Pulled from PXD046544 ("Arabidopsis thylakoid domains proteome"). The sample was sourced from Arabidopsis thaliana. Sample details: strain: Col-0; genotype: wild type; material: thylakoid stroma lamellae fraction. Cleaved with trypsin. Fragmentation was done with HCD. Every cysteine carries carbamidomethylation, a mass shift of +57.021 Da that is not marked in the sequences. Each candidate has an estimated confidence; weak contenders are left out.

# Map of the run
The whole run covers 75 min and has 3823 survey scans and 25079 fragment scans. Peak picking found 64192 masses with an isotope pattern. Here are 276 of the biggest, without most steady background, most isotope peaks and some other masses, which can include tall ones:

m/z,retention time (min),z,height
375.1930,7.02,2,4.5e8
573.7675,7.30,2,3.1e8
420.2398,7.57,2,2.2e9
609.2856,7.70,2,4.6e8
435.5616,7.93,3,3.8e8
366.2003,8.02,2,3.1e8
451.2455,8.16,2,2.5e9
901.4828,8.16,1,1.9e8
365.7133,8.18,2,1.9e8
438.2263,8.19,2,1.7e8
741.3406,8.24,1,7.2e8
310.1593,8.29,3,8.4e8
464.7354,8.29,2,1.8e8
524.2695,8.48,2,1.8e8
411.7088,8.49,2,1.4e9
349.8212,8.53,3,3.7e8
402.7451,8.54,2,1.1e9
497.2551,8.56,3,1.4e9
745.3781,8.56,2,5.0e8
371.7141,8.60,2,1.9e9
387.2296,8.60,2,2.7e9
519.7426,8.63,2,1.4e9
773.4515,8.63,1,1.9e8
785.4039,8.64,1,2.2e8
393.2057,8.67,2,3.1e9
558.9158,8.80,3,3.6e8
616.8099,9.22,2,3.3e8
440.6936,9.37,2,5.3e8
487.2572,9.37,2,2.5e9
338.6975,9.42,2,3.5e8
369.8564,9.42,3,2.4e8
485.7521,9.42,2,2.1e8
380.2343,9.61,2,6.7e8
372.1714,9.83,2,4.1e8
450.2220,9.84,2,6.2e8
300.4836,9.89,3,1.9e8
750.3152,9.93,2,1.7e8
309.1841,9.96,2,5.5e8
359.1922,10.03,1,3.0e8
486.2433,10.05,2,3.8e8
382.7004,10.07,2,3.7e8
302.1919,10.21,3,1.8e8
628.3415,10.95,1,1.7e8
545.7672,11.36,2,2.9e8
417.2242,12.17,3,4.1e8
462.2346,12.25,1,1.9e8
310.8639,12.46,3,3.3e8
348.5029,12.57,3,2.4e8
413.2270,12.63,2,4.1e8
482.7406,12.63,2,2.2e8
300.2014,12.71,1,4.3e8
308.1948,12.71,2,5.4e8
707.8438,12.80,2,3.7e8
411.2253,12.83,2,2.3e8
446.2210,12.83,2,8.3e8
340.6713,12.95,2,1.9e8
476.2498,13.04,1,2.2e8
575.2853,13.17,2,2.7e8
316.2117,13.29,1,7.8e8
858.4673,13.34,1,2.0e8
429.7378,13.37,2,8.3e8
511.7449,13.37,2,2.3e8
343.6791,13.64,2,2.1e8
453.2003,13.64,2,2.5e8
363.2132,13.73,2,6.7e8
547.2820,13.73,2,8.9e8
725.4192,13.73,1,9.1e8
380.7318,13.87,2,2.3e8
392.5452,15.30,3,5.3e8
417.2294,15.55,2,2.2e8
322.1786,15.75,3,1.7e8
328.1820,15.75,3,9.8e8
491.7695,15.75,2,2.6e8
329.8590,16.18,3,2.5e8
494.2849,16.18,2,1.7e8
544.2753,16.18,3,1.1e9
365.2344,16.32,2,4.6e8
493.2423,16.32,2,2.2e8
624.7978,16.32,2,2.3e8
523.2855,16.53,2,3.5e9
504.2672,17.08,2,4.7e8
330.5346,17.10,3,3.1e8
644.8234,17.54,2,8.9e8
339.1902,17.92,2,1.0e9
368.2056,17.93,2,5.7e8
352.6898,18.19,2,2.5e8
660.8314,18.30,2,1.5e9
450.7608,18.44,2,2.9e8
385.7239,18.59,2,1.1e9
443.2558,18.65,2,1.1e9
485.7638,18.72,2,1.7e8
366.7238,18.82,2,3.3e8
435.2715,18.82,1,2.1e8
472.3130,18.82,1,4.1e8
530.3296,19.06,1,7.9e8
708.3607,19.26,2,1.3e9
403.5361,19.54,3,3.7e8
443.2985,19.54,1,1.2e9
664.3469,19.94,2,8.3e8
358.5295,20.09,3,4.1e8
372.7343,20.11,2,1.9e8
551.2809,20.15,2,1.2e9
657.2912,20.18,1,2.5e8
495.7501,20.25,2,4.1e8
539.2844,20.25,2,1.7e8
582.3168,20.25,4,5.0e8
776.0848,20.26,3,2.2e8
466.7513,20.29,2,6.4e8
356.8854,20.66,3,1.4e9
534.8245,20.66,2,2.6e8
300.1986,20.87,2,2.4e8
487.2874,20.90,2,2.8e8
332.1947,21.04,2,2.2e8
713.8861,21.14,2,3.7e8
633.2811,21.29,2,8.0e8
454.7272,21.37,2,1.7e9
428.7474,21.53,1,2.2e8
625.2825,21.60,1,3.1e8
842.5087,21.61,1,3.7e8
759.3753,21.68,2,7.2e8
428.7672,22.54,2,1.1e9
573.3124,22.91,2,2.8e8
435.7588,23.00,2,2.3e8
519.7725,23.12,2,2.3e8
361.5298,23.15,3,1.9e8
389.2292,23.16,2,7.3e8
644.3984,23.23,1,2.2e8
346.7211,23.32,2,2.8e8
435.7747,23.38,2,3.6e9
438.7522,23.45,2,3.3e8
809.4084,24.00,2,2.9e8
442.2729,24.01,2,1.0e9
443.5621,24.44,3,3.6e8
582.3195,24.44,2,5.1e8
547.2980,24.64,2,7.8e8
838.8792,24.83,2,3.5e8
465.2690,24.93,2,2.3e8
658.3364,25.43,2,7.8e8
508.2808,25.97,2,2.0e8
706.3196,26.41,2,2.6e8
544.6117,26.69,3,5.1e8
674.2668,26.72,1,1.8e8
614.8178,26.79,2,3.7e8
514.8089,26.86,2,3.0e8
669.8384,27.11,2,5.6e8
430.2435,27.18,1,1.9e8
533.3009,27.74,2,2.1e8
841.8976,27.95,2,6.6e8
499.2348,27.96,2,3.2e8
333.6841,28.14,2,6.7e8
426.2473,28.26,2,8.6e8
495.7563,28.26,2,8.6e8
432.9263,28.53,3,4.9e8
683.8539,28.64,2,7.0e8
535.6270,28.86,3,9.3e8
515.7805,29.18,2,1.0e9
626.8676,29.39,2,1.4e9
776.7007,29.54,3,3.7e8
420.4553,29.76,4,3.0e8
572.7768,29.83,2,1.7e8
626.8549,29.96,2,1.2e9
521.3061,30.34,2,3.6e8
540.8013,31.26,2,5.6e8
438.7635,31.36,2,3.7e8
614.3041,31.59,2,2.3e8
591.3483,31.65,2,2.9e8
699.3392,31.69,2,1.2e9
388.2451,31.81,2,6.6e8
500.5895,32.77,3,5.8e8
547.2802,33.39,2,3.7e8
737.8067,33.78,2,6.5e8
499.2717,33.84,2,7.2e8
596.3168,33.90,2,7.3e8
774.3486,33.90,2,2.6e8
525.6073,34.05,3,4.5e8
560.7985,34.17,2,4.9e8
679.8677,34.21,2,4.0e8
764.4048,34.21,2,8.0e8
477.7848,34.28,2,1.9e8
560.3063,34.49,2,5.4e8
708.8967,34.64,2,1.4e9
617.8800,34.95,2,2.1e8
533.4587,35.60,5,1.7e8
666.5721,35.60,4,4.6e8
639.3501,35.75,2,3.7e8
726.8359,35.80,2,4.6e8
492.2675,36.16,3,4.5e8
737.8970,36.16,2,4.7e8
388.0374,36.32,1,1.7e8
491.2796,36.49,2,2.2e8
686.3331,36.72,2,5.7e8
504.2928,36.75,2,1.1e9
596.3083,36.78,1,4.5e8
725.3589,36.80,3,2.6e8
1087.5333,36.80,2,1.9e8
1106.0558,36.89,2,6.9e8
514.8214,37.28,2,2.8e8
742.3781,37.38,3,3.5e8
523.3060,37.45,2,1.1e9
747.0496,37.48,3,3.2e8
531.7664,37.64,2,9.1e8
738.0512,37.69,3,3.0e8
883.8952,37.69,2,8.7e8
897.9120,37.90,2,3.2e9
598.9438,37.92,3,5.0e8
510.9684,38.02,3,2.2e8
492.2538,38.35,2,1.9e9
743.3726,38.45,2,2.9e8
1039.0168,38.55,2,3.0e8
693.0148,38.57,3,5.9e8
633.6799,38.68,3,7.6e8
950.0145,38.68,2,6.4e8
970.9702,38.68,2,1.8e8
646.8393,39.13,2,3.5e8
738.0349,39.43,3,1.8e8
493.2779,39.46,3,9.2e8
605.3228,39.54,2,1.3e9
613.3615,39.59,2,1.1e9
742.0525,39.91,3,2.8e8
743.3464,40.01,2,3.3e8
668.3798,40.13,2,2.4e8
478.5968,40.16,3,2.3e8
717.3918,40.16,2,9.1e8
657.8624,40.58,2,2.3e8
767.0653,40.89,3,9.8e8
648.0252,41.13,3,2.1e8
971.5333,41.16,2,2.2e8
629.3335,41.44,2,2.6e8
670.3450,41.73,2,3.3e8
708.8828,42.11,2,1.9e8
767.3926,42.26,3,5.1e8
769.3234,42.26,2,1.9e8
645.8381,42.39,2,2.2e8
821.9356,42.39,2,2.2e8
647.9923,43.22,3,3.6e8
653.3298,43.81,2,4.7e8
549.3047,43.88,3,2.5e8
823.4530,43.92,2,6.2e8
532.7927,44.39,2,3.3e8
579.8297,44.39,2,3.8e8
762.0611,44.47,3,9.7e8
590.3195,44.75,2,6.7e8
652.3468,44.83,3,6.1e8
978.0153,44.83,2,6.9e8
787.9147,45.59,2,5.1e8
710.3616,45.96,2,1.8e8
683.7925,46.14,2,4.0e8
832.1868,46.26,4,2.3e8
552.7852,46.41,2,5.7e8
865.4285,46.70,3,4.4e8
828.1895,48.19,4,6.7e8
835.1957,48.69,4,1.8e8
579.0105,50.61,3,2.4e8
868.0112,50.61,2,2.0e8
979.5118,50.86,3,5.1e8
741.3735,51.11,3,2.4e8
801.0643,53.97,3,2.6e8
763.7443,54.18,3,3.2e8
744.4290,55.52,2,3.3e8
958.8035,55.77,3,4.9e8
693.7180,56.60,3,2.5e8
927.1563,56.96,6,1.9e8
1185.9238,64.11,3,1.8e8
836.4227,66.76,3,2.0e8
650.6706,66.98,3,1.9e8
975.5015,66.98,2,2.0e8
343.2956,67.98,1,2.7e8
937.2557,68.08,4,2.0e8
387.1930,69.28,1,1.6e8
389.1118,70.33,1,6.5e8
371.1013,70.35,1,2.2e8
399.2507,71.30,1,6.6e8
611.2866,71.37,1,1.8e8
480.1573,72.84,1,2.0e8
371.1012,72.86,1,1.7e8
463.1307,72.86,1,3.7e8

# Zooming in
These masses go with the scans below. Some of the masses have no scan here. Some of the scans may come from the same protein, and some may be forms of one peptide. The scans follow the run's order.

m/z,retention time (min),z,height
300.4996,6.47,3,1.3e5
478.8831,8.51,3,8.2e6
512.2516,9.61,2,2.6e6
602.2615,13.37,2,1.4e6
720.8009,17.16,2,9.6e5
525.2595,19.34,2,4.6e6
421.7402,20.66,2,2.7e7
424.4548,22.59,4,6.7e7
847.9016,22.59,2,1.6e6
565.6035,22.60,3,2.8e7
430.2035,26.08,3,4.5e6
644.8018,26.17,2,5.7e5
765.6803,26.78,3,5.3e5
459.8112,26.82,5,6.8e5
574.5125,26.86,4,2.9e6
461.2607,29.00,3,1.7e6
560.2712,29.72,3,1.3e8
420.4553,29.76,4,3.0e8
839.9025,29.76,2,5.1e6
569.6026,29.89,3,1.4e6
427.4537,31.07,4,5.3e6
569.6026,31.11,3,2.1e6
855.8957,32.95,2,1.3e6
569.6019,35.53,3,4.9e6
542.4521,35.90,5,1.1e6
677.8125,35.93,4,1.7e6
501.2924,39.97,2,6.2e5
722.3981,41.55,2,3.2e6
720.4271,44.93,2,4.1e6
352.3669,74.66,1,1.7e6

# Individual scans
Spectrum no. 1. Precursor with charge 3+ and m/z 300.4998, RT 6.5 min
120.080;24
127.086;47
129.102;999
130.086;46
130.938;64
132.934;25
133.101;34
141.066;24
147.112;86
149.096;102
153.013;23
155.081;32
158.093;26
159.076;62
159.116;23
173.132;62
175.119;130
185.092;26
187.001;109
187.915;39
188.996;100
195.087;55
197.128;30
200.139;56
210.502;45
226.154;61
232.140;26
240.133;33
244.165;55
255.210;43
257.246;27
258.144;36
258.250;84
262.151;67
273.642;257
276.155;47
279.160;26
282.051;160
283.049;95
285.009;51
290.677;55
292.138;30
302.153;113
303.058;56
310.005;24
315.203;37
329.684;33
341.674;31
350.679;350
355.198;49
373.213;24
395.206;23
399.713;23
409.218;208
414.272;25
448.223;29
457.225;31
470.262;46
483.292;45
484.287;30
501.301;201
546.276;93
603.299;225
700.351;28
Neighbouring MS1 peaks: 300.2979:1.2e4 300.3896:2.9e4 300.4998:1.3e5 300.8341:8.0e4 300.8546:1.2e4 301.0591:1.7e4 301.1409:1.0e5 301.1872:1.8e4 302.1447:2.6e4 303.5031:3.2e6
Top hit: AKPGHFSR - very high, 99%
Assignments:
175.119,y(1)
262.151,y(2)
409.218,y(3)
546.276,y(4)
273.642,y(4)++
603.299,y(5)
302.153,y(5)++
700.351,y(6)
350.679,y(6)++
200.139,b(2)
158.093,y(1)-NH3
341.674,y(6)-H2O++
292.138,internal-PGH
120.080,F immonium

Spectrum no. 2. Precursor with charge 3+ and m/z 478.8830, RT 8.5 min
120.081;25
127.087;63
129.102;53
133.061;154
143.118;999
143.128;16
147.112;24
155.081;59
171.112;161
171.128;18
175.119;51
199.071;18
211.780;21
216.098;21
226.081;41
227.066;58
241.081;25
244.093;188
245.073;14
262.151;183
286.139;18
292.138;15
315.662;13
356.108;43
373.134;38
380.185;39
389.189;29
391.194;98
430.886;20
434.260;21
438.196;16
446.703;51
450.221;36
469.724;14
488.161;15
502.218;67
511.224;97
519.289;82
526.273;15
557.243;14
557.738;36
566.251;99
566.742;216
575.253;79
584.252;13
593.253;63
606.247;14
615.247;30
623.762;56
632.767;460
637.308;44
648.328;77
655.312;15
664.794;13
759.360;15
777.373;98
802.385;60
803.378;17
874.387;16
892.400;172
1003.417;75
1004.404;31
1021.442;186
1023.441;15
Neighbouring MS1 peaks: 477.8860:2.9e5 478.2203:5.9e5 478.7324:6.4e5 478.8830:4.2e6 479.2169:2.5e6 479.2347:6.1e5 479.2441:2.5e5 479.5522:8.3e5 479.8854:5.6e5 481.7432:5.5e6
Top hit: GIDQEDEEKESR - very high, 99%
Assignments:
175.119,y(1)
262.151,y(2)
391.194,y(3)
519.289,y(4)
648.328,y(5)
777.373,y(6)
389.189,y(6)++
892.400,y(7)
446.703,y(7)++
1021.442,y(8)
511.224,y(8)++
575.253,y(9)++
632.767,y(10)++
171.112,b(2)
286.139,b(3)
315.662,y(5)-H2O++
759.360,y(6)-H2O
380.185,y(6)-H2O++
874.387,y(7)-H2O
502.218,y(8)-H2O++
566.251,y(9)-H2O++
566.742,y(9)-NH3++
623.762,y(10)-H2O++
143.118,a(2)
216.098,internal-DQ-CO
244.093,internal-DQ
373.134,internal-DQE
488.161,internal-DQED

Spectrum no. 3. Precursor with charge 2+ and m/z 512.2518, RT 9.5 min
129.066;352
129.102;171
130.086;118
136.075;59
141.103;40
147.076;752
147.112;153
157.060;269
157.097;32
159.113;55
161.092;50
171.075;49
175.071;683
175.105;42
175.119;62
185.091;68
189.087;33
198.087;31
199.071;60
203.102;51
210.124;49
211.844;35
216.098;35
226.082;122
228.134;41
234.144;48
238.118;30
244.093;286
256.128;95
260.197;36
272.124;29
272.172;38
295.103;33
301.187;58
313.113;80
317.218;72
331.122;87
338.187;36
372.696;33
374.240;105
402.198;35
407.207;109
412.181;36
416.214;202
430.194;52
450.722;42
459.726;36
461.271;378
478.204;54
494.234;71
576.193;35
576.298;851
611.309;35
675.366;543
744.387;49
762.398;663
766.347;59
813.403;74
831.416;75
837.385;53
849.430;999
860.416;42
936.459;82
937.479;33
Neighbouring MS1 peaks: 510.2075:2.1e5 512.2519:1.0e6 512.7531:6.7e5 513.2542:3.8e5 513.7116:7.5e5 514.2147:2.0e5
Top hit: SSSSVDSGGLK - very high, 99%
Assignments:
147.112,y(1)
260.197,y(2)
317.218,y(3)
374.240,y(4)
461.271,y(5)
576.298,y(6)
675.366,y(7)
338.187,y(7)++
762.398,y(8)
849.430,y(9)
936.459,y(10)
175.071,b(2)
129.102,y(1)-H2O
130.086,y(1)-NH3
744.387,y(8)-H2O
372.696,y(8)-H2O++
831.416,y(9)-H2O
416.214,y(9)-H2O++
459.726,y(10)-H2O++
157.060,b(2)-H2O
244.093,b(3)-H2O
331.122,b(4)-H2O
430.194,b(5)-H2O
147.076,a(2)
228.134,internal-GGL

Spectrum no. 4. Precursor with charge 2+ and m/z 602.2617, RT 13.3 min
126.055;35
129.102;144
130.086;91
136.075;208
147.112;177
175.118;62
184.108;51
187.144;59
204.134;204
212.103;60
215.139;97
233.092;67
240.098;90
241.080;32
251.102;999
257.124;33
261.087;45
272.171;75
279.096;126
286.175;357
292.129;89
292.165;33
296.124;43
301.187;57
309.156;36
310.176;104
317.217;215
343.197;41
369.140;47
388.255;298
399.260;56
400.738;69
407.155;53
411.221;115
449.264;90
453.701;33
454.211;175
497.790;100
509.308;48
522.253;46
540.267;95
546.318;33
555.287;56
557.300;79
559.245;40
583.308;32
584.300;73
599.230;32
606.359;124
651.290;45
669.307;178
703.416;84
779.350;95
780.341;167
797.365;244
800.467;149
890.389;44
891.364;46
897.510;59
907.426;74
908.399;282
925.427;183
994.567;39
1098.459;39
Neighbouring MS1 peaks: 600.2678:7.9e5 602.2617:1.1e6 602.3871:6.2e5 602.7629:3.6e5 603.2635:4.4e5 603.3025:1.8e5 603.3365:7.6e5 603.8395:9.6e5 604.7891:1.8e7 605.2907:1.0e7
Top hit: DYQQEETYK - very high, 99%
Assignments:
147.112,y(1)
310.176,y(2)
411.221,y(3)
540.267,y(4)
669.307,y(5)
797.365,y(6)
925.427,y(7)
279.096,b(2)
407.155,b(3)
129.102,y(1)-H2O
130.086,y(1)-NH3
292.165,y(2)-H2O
522.253,y(4)-H2O
651.290,y(5)-H2O
779.350,y(6)-H2O
780.341,y(6)-NH3
908.399,y(7)-NH3
454.211,y(7)-H2O++
261.087,b(2)-H2O
251.102,a(2)
257.124,internal-QQ
292.129,internal-YQ
136.075,Y immonium

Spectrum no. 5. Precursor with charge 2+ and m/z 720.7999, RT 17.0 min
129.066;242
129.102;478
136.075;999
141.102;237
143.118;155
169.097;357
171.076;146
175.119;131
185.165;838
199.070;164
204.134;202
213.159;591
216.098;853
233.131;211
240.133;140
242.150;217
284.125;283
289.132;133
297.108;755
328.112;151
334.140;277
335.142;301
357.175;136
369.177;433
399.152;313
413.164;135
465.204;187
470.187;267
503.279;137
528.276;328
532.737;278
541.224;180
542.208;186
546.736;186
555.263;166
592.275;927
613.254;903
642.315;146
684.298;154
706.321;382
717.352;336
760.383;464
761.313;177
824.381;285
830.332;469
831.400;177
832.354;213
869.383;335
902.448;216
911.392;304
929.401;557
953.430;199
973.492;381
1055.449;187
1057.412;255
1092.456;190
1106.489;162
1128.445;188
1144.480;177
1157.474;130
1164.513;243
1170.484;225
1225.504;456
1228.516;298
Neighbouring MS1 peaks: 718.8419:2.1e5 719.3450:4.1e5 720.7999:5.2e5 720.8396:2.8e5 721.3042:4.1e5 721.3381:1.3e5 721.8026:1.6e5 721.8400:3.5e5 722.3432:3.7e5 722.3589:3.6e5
Top hit: TNPADEECKVYD - high, 90%
Assignments:
297.108,y(2)
684.298,y(5)
1057.412,y(8)
1128.445,y(9)
1225.504,y(10)
613.254,y(10)++
216.098,b(2)
199.070,b(2)-NH3
284.125,internal-PAD
413.164,internal-PADE
542.208,internal-PADEE
136.075,Y immonium

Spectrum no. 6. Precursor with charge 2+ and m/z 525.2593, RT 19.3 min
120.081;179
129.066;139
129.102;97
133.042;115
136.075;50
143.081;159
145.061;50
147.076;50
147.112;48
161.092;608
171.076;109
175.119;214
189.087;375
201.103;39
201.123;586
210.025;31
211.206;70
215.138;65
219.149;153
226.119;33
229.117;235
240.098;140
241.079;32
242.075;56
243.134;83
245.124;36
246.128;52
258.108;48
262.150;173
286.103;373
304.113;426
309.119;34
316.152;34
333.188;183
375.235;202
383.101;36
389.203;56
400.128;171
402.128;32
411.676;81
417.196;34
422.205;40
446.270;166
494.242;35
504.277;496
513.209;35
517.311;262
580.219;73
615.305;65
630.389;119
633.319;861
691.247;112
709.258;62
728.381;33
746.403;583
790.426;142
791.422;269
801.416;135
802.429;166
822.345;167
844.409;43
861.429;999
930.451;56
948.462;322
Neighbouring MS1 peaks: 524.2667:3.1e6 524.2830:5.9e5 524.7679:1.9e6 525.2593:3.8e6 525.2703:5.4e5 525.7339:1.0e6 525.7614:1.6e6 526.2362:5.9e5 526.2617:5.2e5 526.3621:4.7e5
Top hit: TSDLEEISR - very high, 99%
Assignments:
175.119,y(1)
262.150,y(2)
375.235,y(3)
504.277,y(4)
633.319,y(5)
746.403,y(6)
861.429,y(7)
948.462,y(8)
189.087,b(2)
304.113,b(3)
417.196,b(4)
245.124,y(2)-NH3
615.305,y(5)-H2O
844.409,y(7)-NH3
930.451,y(8)-H2O
171.076,b(2)-H2O
286.103,b(3)-H2O
161.092,a(2)
389.203,a(4)
201.123,internal-IS
215.138,internal-LE-CO
229.117,internal-DL
243.134,internal-LE
316.152,internal-SDL

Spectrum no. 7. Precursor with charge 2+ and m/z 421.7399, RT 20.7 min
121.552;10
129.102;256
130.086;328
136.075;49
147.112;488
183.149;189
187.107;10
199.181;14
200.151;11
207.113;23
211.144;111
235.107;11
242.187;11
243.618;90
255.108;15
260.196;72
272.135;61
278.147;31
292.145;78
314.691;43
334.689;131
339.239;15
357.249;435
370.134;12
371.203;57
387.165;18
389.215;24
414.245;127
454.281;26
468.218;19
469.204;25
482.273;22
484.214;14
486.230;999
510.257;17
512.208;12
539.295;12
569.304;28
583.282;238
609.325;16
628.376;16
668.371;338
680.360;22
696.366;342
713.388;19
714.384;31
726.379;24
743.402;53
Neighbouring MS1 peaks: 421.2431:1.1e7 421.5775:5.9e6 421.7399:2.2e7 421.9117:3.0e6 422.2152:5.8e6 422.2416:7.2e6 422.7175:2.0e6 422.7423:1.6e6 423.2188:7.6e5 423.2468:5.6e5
Top hit: VDRDPIK - very high, 99%
Assignments:
147.112,y(1)
260.196,y(2)
357.249,y(3)
628.376,y(5)
314.691,y(5)++
743.402,y(6)
371.203,b(3)
486.230,b(4)
243.618,b(4)++
583.282,b(5)
292.145,b(5)++
696.366,b(6)
129.102,y(1)-H2O
130.086,y(1)-NH3
242.187,y(2)-H2O
339.239,y(3)-H2O
726.379,y(6)-NH3
468.218,b(4)-H2O
469.204,b(4)-NH3
235.107,b(4)-NH3++
187.107,a(2)
668.371,a(6)
183.149,internal-PI-CO
211.144,internal-PI
272.135,internal-DR
387.165,internal-DRD
482.273,internal-RDPI
484.214,internal-DRDP

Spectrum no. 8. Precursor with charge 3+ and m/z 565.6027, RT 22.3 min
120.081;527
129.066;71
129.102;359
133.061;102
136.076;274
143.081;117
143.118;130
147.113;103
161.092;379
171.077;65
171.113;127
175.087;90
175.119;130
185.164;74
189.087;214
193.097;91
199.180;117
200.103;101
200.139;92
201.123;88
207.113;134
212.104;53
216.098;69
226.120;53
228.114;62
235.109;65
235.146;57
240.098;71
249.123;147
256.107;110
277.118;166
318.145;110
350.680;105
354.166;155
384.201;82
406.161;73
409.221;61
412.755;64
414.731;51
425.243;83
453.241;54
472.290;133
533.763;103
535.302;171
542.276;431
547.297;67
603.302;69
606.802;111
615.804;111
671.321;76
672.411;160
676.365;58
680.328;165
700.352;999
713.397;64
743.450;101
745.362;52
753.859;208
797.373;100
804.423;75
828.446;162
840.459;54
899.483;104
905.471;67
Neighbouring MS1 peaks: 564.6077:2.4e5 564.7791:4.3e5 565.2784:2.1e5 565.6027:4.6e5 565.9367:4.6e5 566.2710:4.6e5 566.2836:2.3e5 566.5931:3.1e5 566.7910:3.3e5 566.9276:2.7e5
Relative to scan 1, the neutral mass is about 795.31 Da heavier. The peaks in common include scan 1's y(1), y(3), y(5), y(6) and y(6)++.
Top hit: TSFEEW[Oxidation]AKPGHFSR - moderate, 75%
Assignments:
175.119,y(1)
409.221,y(3)
603.302,y(5)
700.352,y(6)
350.680,y(6)++
828.446,y(7)
414.731,y(7)++
899.483,y(8)
615.804,y(10)++
680.328,y(11)++
753.859,y(12)++
797.373,y(13)++
189.087,b(2)
542.276,y(9)-H2O++
606.802,y(10)-H2O++
671.321,y(11)-H2O++
171.077,b(2)-H2O
318.145,b(3)-H2O
161.092,a(2)
200.139,internal-AK
207.113,internal-SF-CO
235.109,internal-SF
249.123,internal-FE-CO
277.118,internal-FE
406.161,internal-FEE
120.081,F immonium

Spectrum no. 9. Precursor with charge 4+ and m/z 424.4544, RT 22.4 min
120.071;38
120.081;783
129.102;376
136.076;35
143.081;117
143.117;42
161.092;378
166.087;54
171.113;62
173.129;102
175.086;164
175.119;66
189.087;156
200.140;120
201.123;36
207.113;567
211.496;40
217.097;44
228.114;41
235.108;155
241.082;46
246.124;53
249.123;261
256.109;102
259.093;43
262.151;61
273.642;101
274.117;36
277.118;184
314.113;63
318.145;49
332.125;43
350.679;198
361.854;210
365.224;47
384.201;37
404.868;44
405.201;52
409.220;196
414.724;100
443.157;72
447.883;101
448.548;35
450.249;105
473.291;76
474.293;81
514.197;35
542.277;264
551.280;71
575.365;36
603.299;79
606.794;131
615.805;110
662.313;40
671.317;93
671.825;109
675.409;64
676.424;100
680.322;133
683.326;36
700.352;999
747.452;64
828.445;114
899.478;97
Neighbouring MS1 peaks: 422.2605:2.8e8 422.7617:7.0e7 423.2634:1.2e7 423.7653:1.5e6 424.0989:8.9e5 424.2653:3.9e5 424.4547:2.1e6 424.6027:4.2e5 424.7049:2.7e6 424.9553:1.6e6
Compared with scan 1, this peptide measures about 795.31 Da heavier. Shared peaks include that scan's y(1), y(2), y(3), y(4)++, y(5), y(6) and y(6)++.
Top hit: TSFEEW[Oxidation]AKPGHFSR - high, 90%
Assignments:
175.119,y(1)
262.151,y(2)
409.220,y(3)
273.642,y(4)++
603.299,y(5)
700.352,y(6)
350.679,y(6)++
828.445,y(7)
414.724,y(7)++
899.478,y(8)
450.249,y(8)++
551.280,y(9)++
615.805,y(10)++
680.322,y(11)++
189.087,b(2)
683.326,y(6)-NH3
542.277,y(9)-H2O++
606.794,y(10)-H2O++
671.317,y(11)-H2O++
671.825,y(11)-NH3++
318.145,b(3)-H2O
161.092,a(2)
200.140,internal-AK
207.113,internal-SF-CO
217.097,internal-SF-H2O
235.108,internal-SF
241.082,internal-EE-H2O
246.124,internal-W[Oxidation]A-CO
249.123,internal-FE-CO
259.093,internal-EE
274.117,internal-W[Oxidation]A
277.118,internal-FE
314.113,internal-EW[Oxidation]-H2O
332.125,internal-EW[Oxidation]
120.081,F immonium

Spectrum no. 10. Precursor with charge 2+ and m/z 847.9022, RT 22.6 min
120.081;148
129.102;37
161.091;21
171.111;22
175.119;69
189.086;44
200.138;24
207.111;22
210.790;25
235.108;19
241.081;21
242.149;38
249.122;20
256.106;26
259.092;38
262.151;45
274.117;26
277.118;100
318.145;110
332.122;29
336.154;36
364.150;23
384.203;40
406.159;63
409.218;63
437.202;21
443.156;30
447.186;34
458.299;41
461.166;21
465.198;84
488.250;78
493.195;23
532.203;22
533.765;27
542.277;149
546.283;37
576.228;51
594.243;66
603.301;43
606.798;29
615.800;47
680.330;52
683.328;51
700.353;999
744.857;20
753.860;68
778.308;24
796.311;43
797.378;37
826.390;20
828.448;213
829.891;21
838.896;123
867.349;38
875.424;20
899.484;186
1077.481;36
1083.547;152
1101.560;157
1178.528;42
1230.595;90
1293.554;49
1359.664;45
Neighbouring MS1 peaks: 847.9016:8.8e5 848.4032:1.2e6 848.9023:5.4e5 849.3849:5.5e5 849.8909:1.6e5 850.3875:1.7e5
Same neutral mass as scan 9, in a different charge state and at about the same time. Shared peaks include scan 9's y(2), y(3), y(5), y(6), y(7), y(8), y(10)++ and y(11)++.
Top hit: TSFEEW[Oxidation]AKPGHFSR - high, 90%
Assignments:
175.119,y(1)
262.151,y(2)
409.218,y(3)
546.283,y(4)
603.301,y(5)
700.353,y(6)
828.448,y(7)
899.484,y(8)
1101.560,y(9)
1230.595,y(10)
615.800,y(10)++
1359.664,y(11)
680.330,y(11)++
753.860,y(12)++
797.378,y(13)++
189.086,b(2)
336.154,b(3)
465.198,b(4)
594.243,b(5)
796.311,b(6)
867.349,b(7)
683.328,y(6)-NH3
1083.547,y(9)-H2O
542.277,y(9)-H2O++
606.798,y(10)-H2O++
744.857,y(12)-H2O++
318.145,b(3)-H2O
447.186,b(4)-H2O
576.228,b(5)-H2O
778.308,b(6)-H2O
161.091,a(2)
437.202,a(4)
838.896,precursor-H2O++
200.138,internal-AK
207.111,internal-SF-CO
235.108,internal-SF
241.081,internal-EE-H2O
249.122,internal-FE-CO
259.092,internal-EE
274.117,internal-W[Oxidation]A
277.118,internal-FE
332.122,internal-EW[Oxidation]
364.150,internal-SFE
406.159,internal-FEE
443.156,internal-EEW[Oxidation]-H2O
461.166,internal-EEW[Oxidation]
493.195,internal-SFEE
532.203,internal-EEW[Oxidation]A
120.081,F immonium

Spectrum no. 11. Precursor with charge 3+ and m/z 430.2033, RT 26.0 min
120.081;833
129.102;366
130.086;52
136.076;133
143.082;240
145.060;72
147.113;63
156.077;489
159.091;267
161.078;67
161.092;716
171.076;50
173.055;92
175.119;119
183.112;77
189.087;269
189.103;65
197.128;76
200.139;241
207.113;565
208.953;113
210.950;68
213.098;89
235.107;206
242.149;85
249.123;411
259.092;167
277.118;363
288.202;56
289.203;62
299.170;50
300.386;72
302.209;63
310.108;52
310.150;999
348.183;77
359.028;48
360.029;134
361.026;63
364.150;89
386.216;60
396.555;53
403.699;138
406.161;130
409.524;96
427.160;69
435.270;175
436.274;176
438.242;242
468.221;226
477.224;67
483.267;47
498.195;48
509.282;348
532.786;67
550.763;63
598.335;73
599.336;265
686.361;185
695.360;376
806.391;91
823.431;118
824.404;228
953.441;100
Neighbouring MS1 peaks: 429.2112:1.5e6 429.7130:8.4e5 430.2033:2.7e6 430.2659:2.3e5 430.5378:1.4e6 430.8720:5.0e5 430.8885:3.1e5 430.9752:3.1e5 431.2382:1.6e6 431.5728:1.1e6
Against scan 9, this peptide measures about 406.20 Da lighter. Shared peaks include that scan's b(2). Moved by the same mass, divided by the ion's charge: that scan's y(9)++ to 348.183 (y(6)++ here), y(11)++ to 477.224 (y(8)++ here).
Top hit: TSFEEWAKPGH - very high, 99%
Assignments:
156.077,y(1)
213.098,y(2)
310.150,y(3)
438.242,y(4)
509.282,y(5)
695.360,y(6)
348.183,y(6)++
824.404,y(7)
953.441,y(8)
477.224,y(8)++
550.763,y(9)++
189.087,b(2)
806.391,y(7)-H2O
403.699,y(7)-H2O++
468.221,y(8)-H2O++
171.076,b(2)-H2O
161.092,a(2)
200.139,internal-AK
207.113,internal-SF-CO
235.107,internal-SF
249.123,internal-FE-CO
259.092,internal-EE
277.118,internal-FE
364.150,internal-SFE
386.216,internal-WAK
406.161,internal-FEE
483.267,internal-WAKP
120.081,F immonium
159.091,W immonium

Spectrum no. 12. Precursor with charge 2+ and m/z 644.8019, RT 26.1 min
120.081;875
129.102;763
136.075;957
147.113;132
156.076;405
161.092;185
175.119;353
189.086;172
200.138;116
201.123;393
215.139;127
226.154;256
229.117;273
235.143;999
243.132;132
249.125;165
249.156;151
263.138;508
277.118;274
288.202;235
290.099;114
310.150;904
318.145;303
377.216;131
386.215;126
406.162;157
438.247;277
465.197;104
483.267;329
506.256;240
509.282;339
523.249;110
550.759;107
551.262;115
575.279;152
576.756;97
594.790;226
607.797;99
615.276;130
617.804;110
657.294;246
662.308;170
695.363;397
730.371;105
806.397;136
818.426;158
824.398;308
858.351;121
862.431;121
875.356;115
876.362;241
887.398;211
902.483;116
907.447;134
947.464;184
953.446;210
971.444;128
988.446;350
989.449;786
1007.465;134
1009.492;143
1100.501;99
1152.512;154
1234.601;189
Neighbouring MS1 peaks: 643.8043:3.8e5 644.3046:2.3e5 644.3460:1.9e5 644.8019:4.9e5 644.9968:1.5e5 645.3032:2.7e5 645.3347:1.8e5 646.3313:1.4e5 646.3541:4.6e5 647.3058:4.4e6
Same neutral mass as scan 11, in a different charge state and at about the same time. Recurring here: scan 11's y(1), y(3), y(4), y(5), y(6), y(7), y(8) and y(9)++.
Top hit: TSFEEWAKPGH - very high, 99%
Assignments:
156.076,y(1)
310.150,y(3)
438.247,y(4)
509.282,y(5)
695.363,y(6)
824.398,y(7)
953.446,y(8)
1100.501,y(9)
550.759,y(9)++
189.086,b(2)
465.197,b(4)
806.397,y(7)-H2O
318.145,b(3)-H2O
161.092,a(2)
386.215,internal-WAK
406.162,internal-FEE
120.081,F immonium
551.262,y(9)++ M+1

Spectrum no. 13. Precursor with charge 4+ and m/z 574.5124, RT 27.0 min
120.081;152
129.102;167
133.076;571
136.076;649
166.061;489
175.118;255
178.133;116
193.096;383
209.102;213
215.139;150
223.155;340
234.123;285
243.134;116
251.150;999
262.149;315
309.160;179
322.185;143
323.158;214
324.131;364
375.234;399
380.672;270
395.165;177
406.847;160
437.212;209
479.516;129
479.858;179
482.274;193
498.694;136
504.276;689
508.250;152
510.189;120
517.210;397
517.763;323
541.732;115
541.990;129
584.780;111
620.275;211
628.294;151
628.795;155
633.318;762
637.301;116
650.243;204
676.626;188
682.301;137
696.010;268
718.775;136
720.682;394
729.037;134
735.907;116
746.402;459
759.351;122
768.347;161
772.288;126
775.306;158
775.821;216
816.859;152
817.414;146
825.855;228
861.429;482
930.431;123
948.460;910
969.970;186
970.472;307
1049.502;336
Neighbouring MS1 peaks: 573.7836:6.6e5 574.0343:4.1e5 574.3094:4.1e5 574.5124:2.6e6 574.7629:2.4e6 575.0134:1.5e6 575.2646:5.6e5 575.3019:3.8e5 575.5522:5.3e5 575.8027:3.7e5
Compared with scan 6, this peptide measures about 1245.52 Da heavier. Shared peaks include that scan's y(1), y(2), y(3), y(4), y(5), y(6), y(7) and y(8).
Top hit: LHADAHDFDSHTSDLEEISR - very high, 99%
Assignments:
175.118,y(1)
262.149,y(2)
375.234,y(3)
504.276,y(4)
633.318,y(5)
746.402,y(6)
861.429,y(7)
948.460,y(8)
1049.502,y(9)
637.301,y(11)++
768.347,y(13)++
825.855,y(14)++
620.275,y(16)+++
682.301,y(18)+++
251.150,b(2)
322.185,b(3)
437.212,b(4)
508.250,b(5)
323.158,b(6)++
380.672,b(7)++
775.306,b(14)++
517.210,b(14)+++
584.780,y(10)-H2O++
628.294,y(11)-H2O++
628.795,y(11)-NH3++
759.351,y(13)-H2O++
816.859,y(14)-H2O++
223.155,a(2)
209.102,internal-HA
215.139,internal-LE-CO
243.134,internal-LE
324.131,internal-HAD
395.165,internal-HADA
120.081,F immonium

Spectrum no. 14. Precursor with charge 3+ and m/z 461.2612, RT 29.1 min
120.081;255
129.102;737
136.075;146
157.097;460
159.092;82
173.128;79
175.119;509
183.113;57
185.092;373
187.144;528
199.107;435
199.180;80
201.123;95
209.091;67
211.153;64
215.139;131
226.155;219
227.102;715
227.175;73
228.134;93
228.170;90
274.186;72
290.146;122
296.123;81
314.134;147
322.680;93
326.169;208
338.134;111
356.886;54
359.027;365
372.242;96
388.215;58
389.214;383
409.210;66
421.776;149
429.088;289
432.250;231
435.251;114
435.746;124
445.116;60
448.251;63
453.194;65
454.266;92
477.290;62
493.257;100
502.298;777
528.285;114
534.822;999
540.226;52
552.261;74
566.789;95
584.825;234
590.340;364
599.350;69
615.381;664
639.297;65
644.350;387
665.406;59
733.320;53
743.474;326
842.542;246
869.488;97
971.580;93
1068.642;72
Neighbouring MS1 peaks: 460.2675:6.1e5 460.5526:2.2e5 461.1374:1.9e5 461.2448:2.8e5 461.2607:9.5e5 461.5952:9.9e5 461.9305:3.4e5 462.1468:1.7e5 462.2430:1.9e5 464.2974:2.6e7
Top hit: SPEPEVKILVDR - very high, 99%
Assignments:
175.119,y(1)
290.146,y(2)
389.214,y(3)
502.298,y(4)
615.381,y(5)
743.474,y(6)
372.242,y(6)++
842.542,y(7)
421.776,y(7)++
971.580,y(8)
1068.642,y(9)
534.822,y(9)++
356.886,y(9)+++
599.350,y(10)++
432.250,y(11)+++
185.092,b(2)
314.134,b(3)
540.226,b(5)
639.297,b(6)
477.290,y(8)-H2O++
590.340,y(10)-H2O++
296.123,b(3)-H2O
157.097,a(2)
199.107,internal-PE-CO
199.180,internal-IL-CO
209.091,internal-PE-H2O
227.102,internal-PE
227.175,internal-IL
228.170,internal-VK
326.169,internal-PEV
453.194,internal-PEPE
454.266,internal-PEVK
552.261,internal-PEPEV

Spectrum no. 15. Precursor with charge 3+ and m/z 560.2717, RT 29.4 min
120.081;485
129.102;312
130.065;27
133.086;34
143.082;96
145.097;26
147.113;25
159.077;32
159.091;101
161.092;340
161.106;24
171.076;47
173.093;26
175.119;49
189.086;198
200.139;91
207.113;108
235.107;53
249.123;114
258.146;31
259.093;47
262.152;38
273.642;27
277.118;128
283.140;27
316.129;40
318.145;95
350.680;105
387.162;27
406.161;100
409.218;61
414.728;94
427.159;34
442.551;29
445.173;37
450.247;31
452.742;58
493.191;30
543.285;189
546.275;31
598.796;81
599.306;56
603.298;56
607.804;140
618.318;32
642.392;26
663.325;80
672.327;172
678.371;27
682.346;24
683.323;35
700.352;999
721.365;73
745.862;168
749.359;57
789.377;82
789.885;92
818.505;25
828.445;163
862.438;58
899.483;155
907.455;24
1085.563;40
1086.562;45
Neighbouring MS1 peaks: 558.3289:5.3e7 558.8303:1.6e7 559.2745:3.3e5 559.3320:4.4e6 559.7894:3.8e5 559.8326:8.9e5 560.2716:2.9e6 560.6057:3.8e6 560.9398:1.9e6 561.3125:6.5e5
Compared with scan 9, this peptide measures about 16.00 Da lighter. Recurring here: that scan's y(4)++, y(5), y(6), y(6)++, y(7), y(7)++, y(8) and y(8)++. Shifted by that mass, divided by the ion's charge: that scan's y(9)++ to 543.285, y(10)++ to 607.804, y(11)++ to 672.327.
Top hit: TSFEEWAKPGHFSR - very high, 99%
Assignments:
175.119,y(1)
262.152,y(2)
409.218,y(3)
546.275,y(4)
273.642,y(4)++
603.298,y(5)
700.352,y(6)
350.680,y(6)++
828.445,y(7)
414.728,y(7)++
899.483,y(8)
450.247,y(8)++
1085.563,y(9)
543.285,y(9)++
607.804,y(10)++
672.327,y(11)++
745.862,y(12)++
789.377,y(13)++
189.086,b(2)
682.346,y(6)-H2O
683.323,y(6)-NH3
598.796,y(10)-H2O++
663.325,y(11)-H2O++
171.076,b(2)-H2O
318.145,b(3)-H2O
161.092,a(2)
200.139,internal-AK
207.113,internal-SF-CO
235.107,internal-SF
249.123,internal-FE-CO
259.093,internal-EE
277.118,internal-FE
316.129,internal-EW
406.161,internal-FEE
427.159,internal-EEW-H2O
445.173,internal-EEW
493.191,internal-SFEE
120.081,F immonium
159.091,W immonium
789.885,y(13)++ M+1
1086.562,y(9) M+1

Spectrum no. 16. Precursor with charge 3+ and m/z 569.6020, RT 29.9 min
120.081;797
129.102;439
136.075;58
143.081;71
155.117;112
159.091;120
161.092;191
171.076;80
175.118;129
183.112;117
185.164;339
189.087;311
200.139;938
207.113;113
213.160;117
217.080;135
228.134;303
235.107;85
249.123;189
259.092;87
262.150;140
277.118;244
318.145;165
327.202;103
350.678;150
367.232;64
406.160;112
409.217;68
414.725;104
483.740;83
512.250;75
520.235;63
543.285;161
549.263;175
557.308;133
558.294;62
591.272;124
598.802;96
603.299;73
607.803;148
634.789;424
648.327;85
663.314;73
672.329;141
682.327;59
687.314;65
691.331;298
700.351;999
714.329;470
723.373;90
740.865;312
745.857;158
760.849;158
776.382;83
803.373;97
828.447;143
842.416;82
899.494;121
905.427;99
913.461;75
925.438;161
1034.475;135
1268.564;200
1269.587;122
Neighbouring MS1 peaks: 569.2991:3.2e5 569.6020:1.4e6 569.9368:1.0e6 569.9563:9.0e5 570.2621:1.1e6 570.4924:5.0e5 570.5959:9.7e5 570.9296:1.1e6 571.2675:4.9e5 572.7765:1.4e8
Compared with scan 15, this peptide measures about 27.99 Da heavier. Recurring here: that scan's y(6)++, y(7), y(7)++, y(8), y(9)++, y(10)++, y(11)++ and y(12)++. Shifted by that mass, divided by the ion's charge: that scan's b(2) to 217.080, y(13)++ to 803.373.
Top hit: TS[Formyl]FEEWAKPGHFSR - moderate, 80%
Assignments:
175.118,y(1)
262.150,y(2)
409.217,y(3)
603.299,y(5)
700.351,y(6)
350.678,y(6)++
828.447,y(7)
414.725,y(7)++
899.494,y(8)
543.285,y(9)++
607.803,y(10)++
672.329,y(11)++
745.857,y(12)++
803.373,y(13)++
217.080,b(2)
598.802,y(10)-H2O++
663.314,y(11)-H2O++
714.329,b(12)-H2O++
189.087,a(2)
406.160,internal-FEE
120.081,F immonium
159.091,W immonium

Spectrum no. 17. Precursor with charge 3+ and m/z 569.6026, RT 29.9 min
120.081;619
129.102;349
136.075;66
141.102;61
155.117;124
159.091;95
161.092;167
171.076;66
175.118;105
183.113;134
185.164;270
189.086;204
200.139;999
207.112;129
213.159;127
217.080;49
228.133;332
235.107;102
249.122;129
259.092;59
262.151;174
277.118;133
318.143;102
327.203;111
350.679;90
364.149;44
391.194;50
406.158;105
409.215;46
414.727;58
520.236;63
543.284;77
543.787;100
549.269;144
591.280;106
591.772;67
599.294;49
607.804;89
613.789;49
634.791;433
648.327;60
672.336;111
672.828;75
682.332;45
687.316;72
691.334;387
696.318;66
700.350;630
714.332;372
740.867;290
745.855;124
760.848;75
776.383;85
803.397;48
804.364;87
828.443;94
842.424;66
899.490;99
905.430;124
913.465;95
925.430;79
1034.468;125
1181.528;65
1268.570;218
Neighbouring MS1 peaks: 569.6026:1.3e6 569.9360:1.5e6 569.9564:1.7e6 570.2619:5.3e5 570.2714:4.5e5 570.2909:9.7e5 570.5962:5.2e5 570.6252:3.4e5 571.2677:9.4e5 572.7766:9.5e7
Top hit: TS[Formyl]FEEWAKPGHFSR - low, 50% / [Formyl]-TSFEEWAKPGHFSR - very low, 20% / T[Formyl]SFEEWAKPGHFSR - very low, 15%
Assignments (top candidate):
175.118,y(1)
262.151,y(2)
409.215,y(3)
700.350,y(6)
350.679,y(6)++
828.443,y(7)
414.727,y(7)++
899.490,y(8)
543.284,y(9)++
607.804,y(10)++
745.855,y(12)++
217.080,b(2)
364.149,b(3)
682.332,y(6)-H2O
599.294,y(10)-NH3++
189.086,a(2)
406.158,internal-FEE
120.081,F immonium
159.091,W immonium
543.787,y(9)++ M+1

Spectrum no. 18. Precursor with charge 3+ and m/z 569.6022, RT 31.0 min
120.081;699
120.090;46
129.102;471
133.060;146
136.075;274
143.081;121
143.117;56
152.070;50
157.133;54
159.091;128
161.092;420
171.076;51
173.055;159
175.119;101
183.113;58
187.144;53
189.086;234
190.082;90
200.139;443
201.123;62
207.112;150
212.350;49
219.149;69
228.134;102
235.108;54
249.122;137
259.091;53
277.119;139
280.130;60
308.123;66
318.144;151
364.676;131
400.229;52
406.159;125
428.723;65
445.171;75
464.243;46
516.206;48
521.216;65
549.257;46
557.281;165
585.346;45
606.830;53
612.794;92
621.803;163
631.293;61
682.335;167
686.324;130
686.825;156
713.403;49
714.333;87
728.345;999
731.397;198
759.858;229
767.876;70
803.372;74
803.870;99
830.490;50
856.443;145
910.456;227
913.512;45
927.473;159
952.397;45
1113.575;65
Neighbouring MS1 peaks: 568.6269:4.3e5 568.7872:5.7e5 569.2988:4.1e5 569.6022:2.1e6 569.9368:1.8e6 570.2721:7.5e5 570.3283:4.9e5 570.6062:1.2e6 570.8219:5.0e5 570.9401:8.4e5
Compared with scan 15, this peptide measures about 27.99 Da heavier. The peaks in common include that scan's b(2) and y(1). Moved by the same mass, divided by the ion's charge: that scan's y(5) to 631.293, y(6) to 728.345, y(6)++ to 364.676, y(7) to 856.443, y(7)++ to 428.723.
Top hit: TSFEEWAKPGHFS[Formyl]R - high, 85%
Assignments:
175.119,y(1)
631.293,y(5)
728.345,y(6)
364.676,y(6)++
856.443,y(7)
428.723,y(7)++
927.473,y(8)
464.243,y(8)++
557.281,y(9)++
621.803,y(10)++
686.324,y(11)++
759.858,y(12)++
803.372,y(13)++
189.086,b(2)
910.456,y(8)-NH3
612.794,y(10)-H2O++
171.076,b(2)-H2O
318.144,b(3)-H2O
161.092,a(2)
200.139,internal-AK
207.112,internal-SF-CO
235.108,internal-SF
249.122,internal-FE-CO
259.091,internal-EE
277.119,internal-FE
406.159,internal-FEE
445.171,internal-EEW
516.206,internal-EEWA
120.081,F immonium
159.091,W immonium
686.825,y(11)++ M+1
803.870,y(13)++ M+1

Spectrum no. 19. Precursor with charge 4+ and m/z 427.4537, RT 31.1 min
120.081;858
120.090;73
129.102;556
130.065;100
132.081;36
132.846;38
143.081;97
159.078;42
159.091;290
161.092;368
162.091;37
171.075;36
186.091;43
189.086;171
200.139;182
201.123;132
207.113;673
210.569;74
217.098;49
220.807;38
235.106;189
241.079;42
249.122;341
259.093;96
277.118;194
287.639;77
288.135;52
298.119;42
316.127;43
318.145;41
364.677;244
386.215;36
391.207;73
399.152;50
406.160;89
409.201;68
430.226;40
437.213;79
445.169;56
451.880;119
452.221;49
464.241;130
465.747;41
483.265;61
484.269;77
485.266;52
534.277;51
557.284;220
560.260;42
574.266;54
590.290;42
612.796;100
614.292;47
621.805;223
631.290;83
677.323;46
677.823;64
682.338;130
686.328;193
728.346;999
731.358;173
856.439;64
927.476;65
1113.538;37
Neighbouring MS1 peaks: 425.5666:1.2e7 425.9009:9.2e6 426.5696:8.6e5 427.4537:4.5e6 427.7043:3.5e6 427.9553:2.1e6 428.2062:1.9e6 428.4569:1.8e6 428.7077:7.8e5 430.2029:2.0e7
The same neutral mass as scan 18, at another charge and at about the same time. The peaks in common include scan 18's y(6), y(6)++, y(7), y(8), y(8)++, y(9)++, y(10)++ and y(11)++.
Top hit: TSFEEWAKPGHFS[Formyl]R - high, 85%
Assignments:
437.213,y(3)
574.266,y(4)
287.639,y(4)++
631.290,y(5)
728.346,y(6)
364.677,y(6)++
856.439,y(7)
927.476,y(8)
464.241,y(8)++
1113.538,y(9)
557.284,y(9)++
621.805,y(10)++
686.328,y(11)++
189.086,b(2)
612.796,y(10)-H2O++
677.323,y(11)-H2O++
677.823,y(11)-NH3++
171.075,b(2)-H2O
318.145,b(3)-H2O
161.092,a(2)
200.139,internal-AK
207.113,internal-SF-CO
217.098,internal-SF-H2O
235.106,internal-SF
241.079,internal-EE-H2O
249.122,internal-FE-CO
259.093,internal-EE
277.118,internal-FE
288.135,internal-EW-CO
298.119,internal-EW-H2O
316.127,internal-EW
386.215,internal-WAK
406.160,internal-FEE
445.169,internal-EEW
120.081,F immonium
159.091,W immonium

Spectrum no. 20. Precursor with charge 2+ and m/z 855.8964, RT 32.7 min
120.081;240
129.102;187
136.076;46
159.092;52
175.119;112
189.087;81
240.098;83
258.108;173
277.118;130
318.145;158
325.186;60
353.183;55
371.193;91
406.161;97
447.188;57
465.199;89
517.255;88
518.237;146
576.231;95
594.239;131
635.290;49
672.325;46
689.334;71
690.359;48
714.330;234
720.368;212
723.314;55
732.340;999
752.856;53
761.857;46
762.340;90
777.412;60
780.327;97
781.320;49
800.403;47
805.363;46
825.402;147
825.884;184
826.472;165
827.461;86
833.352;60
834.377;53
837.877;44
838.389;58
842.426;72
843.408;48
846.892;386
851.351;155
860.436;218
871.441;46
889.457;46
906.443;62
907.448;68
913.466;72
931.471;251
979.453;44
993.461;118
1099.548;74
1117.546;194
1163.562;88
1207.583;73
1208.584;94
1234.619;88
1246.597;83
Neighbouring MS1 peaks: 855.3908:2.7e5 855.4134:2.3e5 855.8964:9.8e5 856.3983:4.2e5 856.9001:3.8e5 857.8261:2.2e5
Top hit: none found

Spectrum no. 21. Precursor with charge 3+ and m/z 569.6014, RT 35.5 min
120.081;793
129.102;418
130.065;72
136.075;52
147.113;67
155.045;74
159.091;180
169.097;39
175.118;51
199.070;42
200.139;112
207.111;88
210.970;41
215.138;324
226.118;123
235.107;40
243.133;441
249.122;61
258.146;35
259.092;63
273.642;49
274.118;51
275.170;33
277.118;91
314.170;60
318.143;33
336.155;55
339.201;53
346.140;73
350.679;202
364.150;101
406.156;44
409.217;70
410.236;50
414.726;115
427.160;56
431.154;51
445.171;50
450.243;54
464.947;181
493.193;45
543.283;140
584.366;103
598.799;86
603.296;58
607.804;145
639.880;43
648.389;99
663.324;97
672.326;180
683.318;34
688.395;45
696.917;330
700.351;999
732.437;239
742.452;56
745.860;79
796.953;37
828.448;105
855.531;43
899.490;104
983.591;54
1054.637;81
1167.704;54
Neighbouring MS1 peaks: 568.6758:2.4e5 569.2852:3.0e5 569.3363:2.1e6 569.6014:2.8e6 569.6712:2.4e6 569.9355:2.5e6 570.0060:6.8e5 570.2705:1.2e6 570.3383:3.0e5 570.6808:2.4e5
Compared with scan 15, the neutral mass is about 27.99 Da heavier. The peaks in common include that scan's y(7), y(7)++, y(8), y(8)++, y(9)++, y(10)++, y(11)++ and y(12)++.
Top hit: [Formyl]-TSFEEWAKPGHFSR - low, 55% / TS[Formyl]FEEWAKPGHFSR - very low, 25% / T[Formyl]SFEEWAKPGHFSR - very low, 10%
Assignments (top candidate):
175.118,y(1)
409.217,y(3)
273.642,y(4)++
603.296,y(5)
700.351,y(6)
350.679,y(6)++
828.448,y(7)
414.726,y(7)++
899.490,y(8)
450.243,y(8)++
543.283,y(9)++
607.804,y(10)++
672.326,y(11)++
745.860,y(12)++
364.150,b(3)
493.193,b(4)
683.318,y(6)-NH3
598.799,y(10)-H2O++
663.324,y(11)-H2O++
199.070,b(2)-H2O
346.140,b(3)-H2O
336.155,a(3)
200.139,internal-AK
207.111,internal-SF-CO
235.107,internal-SF
249.122,internal-FE-CO
259.092,internal-EE
277.118,internal-FE
406.156,internal-FEE
427.160,internal-EEW-H2O
445.171,internal-EEW
120.081,F immonium
159.091,W immonium

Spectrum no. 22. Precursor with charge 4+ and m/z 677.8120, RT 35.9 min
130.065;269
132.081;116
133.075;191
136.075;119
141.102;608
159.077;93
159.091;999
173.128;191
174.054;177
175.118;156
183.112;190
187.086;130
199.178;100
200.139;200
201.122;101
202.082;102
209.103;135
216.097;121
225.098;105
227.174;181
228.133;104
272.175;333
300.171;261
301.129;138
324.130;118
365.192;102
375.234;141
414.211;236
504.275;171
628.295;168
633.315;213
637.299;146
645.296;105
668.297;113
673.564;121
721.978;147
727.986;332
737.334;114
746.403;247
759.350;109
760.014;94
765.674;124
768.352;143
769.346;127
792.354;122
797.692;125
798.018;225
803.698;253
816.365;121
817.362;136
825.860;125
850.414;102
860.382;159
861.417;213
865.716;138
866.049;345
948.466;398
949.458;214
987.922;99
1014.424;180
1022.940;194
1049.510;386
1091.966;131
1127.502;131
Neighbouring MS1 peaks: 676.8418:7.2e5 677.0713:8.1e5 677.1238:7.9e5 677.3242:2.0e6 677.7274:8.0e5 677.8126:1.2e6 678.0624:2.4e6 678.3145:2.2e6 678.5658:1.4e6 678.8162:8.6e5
Against scan 13, the neutral mass is about 413.20 Da heavier. Shared peaks include that scan's y(5), y(6), y(7), y(8), y(9), y(11)++, y(13)++ and y(14)++. Shifted by that mass: scan 13's b(4) to 850.414 (b(7) here).
Top hit: IWNLHADAHDFDSHTSDLEEISR - very high, 99%
Assignments:
175.118,y(1)
375.234,y(3)
504.275,y(4)
633.315,y(5)
746.403,y(6)
861.417,y(7)
948.466,y(8)
1049.510,y(9)
637.299,y(11)++
768.352,y(13)++
825.860,y(14)++
1022.940,y(18)++
727.986,y(19)+++
765.674,y(20)+++
803.698,y(21)+++
865.716,y(22)+++
300.171,b(2)
414.211,b(3)
850.414,b(7)
816.365,b(21)+++
365.192,y(6)-NH3++
628.295,y(11)-H2O++
759.350,y(13)-H2O++
817.362,y(14)-NH3++
1014.424,y(18)-NH3++
272.175,a(2)
673.564,precursor-NH3++++
173.128,internal-IS-CO
183.112,internal-IS-H2O
200.139,internal-NL-CO
201.122,internal-IS
209.103,internal-HA
225.098,internal-SH
228.133,internal-NL
301.129,internal-WN
324.130,internal-HAD
159.091,W immonium
866.049,y(22)+++ M+1

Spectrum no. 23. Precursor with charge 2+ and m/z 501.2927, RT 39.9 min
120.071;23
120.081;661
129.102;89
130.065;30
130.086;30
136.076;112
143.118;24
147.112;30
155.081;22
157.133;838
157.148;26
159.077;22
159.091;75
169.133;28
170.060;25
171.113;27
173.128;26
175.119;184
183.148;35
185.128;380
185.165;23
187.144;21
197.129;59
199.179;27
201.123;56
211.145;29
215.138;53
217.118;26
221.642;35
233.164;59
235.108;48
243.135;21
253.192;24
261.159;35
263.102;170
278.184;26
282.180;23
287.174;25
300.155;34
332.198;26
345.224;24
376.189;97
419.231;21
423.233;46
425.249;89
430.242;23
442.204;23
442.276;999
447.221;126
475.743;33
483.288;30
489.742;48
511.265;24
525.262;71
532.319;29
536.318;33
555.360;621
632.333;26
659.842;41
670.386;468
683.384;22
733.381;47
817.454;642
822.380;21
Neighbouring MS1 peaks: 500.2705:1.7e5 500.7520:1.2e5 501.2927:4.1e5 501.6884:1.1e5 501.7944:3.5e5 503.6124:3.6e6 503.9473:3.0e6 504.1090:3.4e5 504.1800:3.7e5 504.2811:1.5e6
Top hit: ALFDIPVAR - very high, 99%
Assignments:
175.119,y(1)
345.224,y(3)
442.276,y(4)
221.642,y(4)++
555.360,y(5)
278.184,y(5)++
670.386,y(6)
817.454,y(7)
185.128,b(2)
332.198,b(3)
447.221,b(4)
425.249,y(4)-NH3
157.133,a(2)
419.231,a(4)
143.118,internal-VA-CO
169.133,internal-PV-CO
171.113,internal-VA
183.148,internal-IP-CO
197.129,internal-PV
211.145,internal-IP
233.164,internal-LF-CO
235.108,internal-FD-CO
261.159,internal-LF
263.102,internal-FD
376.189,internal-LFD
120.081,F immonium

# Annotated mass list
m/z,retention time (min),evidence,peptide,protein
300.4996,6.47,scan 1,AKPGHFSR,psaA
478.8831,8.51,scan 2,GIDQEDEEKESR,TERC
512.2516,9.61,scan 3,SSSSVDSGGLK,TERC
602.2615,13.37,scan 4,DYQQEETYK,TERC
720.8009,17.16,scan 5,TNPADEECKVYD,GAPB
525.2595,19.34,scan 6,TSDLEEISR,psaA
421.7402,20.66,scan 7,VDRDPIK,psaA
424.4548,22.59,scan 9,TSFEEW[Oxidation]AKPGHFSR,psaA
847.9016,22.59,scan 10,TSFEEW[Oxidation]AKPGHFSR,psaA
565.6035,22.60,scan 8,TSFEEW[Oxidation]AKPGHFSR (uncertain),"psaA, if the peptide is right"
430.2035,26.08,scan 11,TSFEEWAKPGH,psaA
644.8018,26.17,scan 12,TSFEEWAKPGH,psaA
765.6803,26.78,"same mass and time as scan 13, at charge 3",LHADAHDFDSHTSDLEEISR,psaA
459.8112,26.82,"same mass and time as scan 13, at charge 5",LHADAHDFDSHTSDLEEISR,psaA
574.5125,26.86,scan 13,LHADAHDFDSHTSDLEEISR,psaA
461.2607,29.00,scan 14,SPEPEVKILVDR,psaA
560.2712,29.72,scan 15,TSFEEWAKPGHFSR,psaA
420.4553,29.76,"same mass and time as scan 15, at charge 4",TSFEEWAKPGHFSR,psaA
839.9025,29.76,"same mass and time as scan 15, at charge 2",TSFEEWAKPGHFSR,psaA
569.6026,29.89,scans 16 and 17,TS[Formyl]FEEWAKPGHFSR (uncertain),"psaA, if the peptide is right"
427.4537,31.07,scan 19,TSFEEWAKPGHFS[Formyl]R,psaA
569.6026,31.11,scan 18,TSFEEWAKPGHFS[Formyl]R,psaA
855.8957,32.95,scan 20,unlabelled,-
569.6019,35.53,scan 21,[Formyl]-TSFEEWAKPGHFSR (site uncertain),psaA
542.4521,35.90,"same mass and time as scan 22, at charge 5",IWNLHADAHDFDSHTSDLEEISR,psaA
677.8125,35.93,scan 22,IWNLHADAHDFDSHTSDLEEISR,psaA
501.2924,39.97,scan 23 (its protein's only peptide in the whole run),ALFDIPVAR,EGY3 (rests on one peptide)
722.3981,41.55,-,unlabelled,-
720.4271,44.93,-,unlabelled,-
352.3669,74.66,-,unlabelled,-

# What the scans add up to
- Scans 1, 6, 7, 9, 10, 11, 12, 13, 14, 15, 17, 18, 19, 21 and 22: 8 peptides of Photosystem I P700 chlorophyll a apoprotein A1 (psaA, P56766). These scans cover residues 5-34 and 46-68 of its 750 residues. Scans 8 and 16 may belong here too.
- Scans 2, 3 and 4: 3 peptides of Thylakoid membrane protein TERC, chloroplastic (TERC, F4JZG9). These scans cover residues 68-79 and 95-114 of its 384 residues.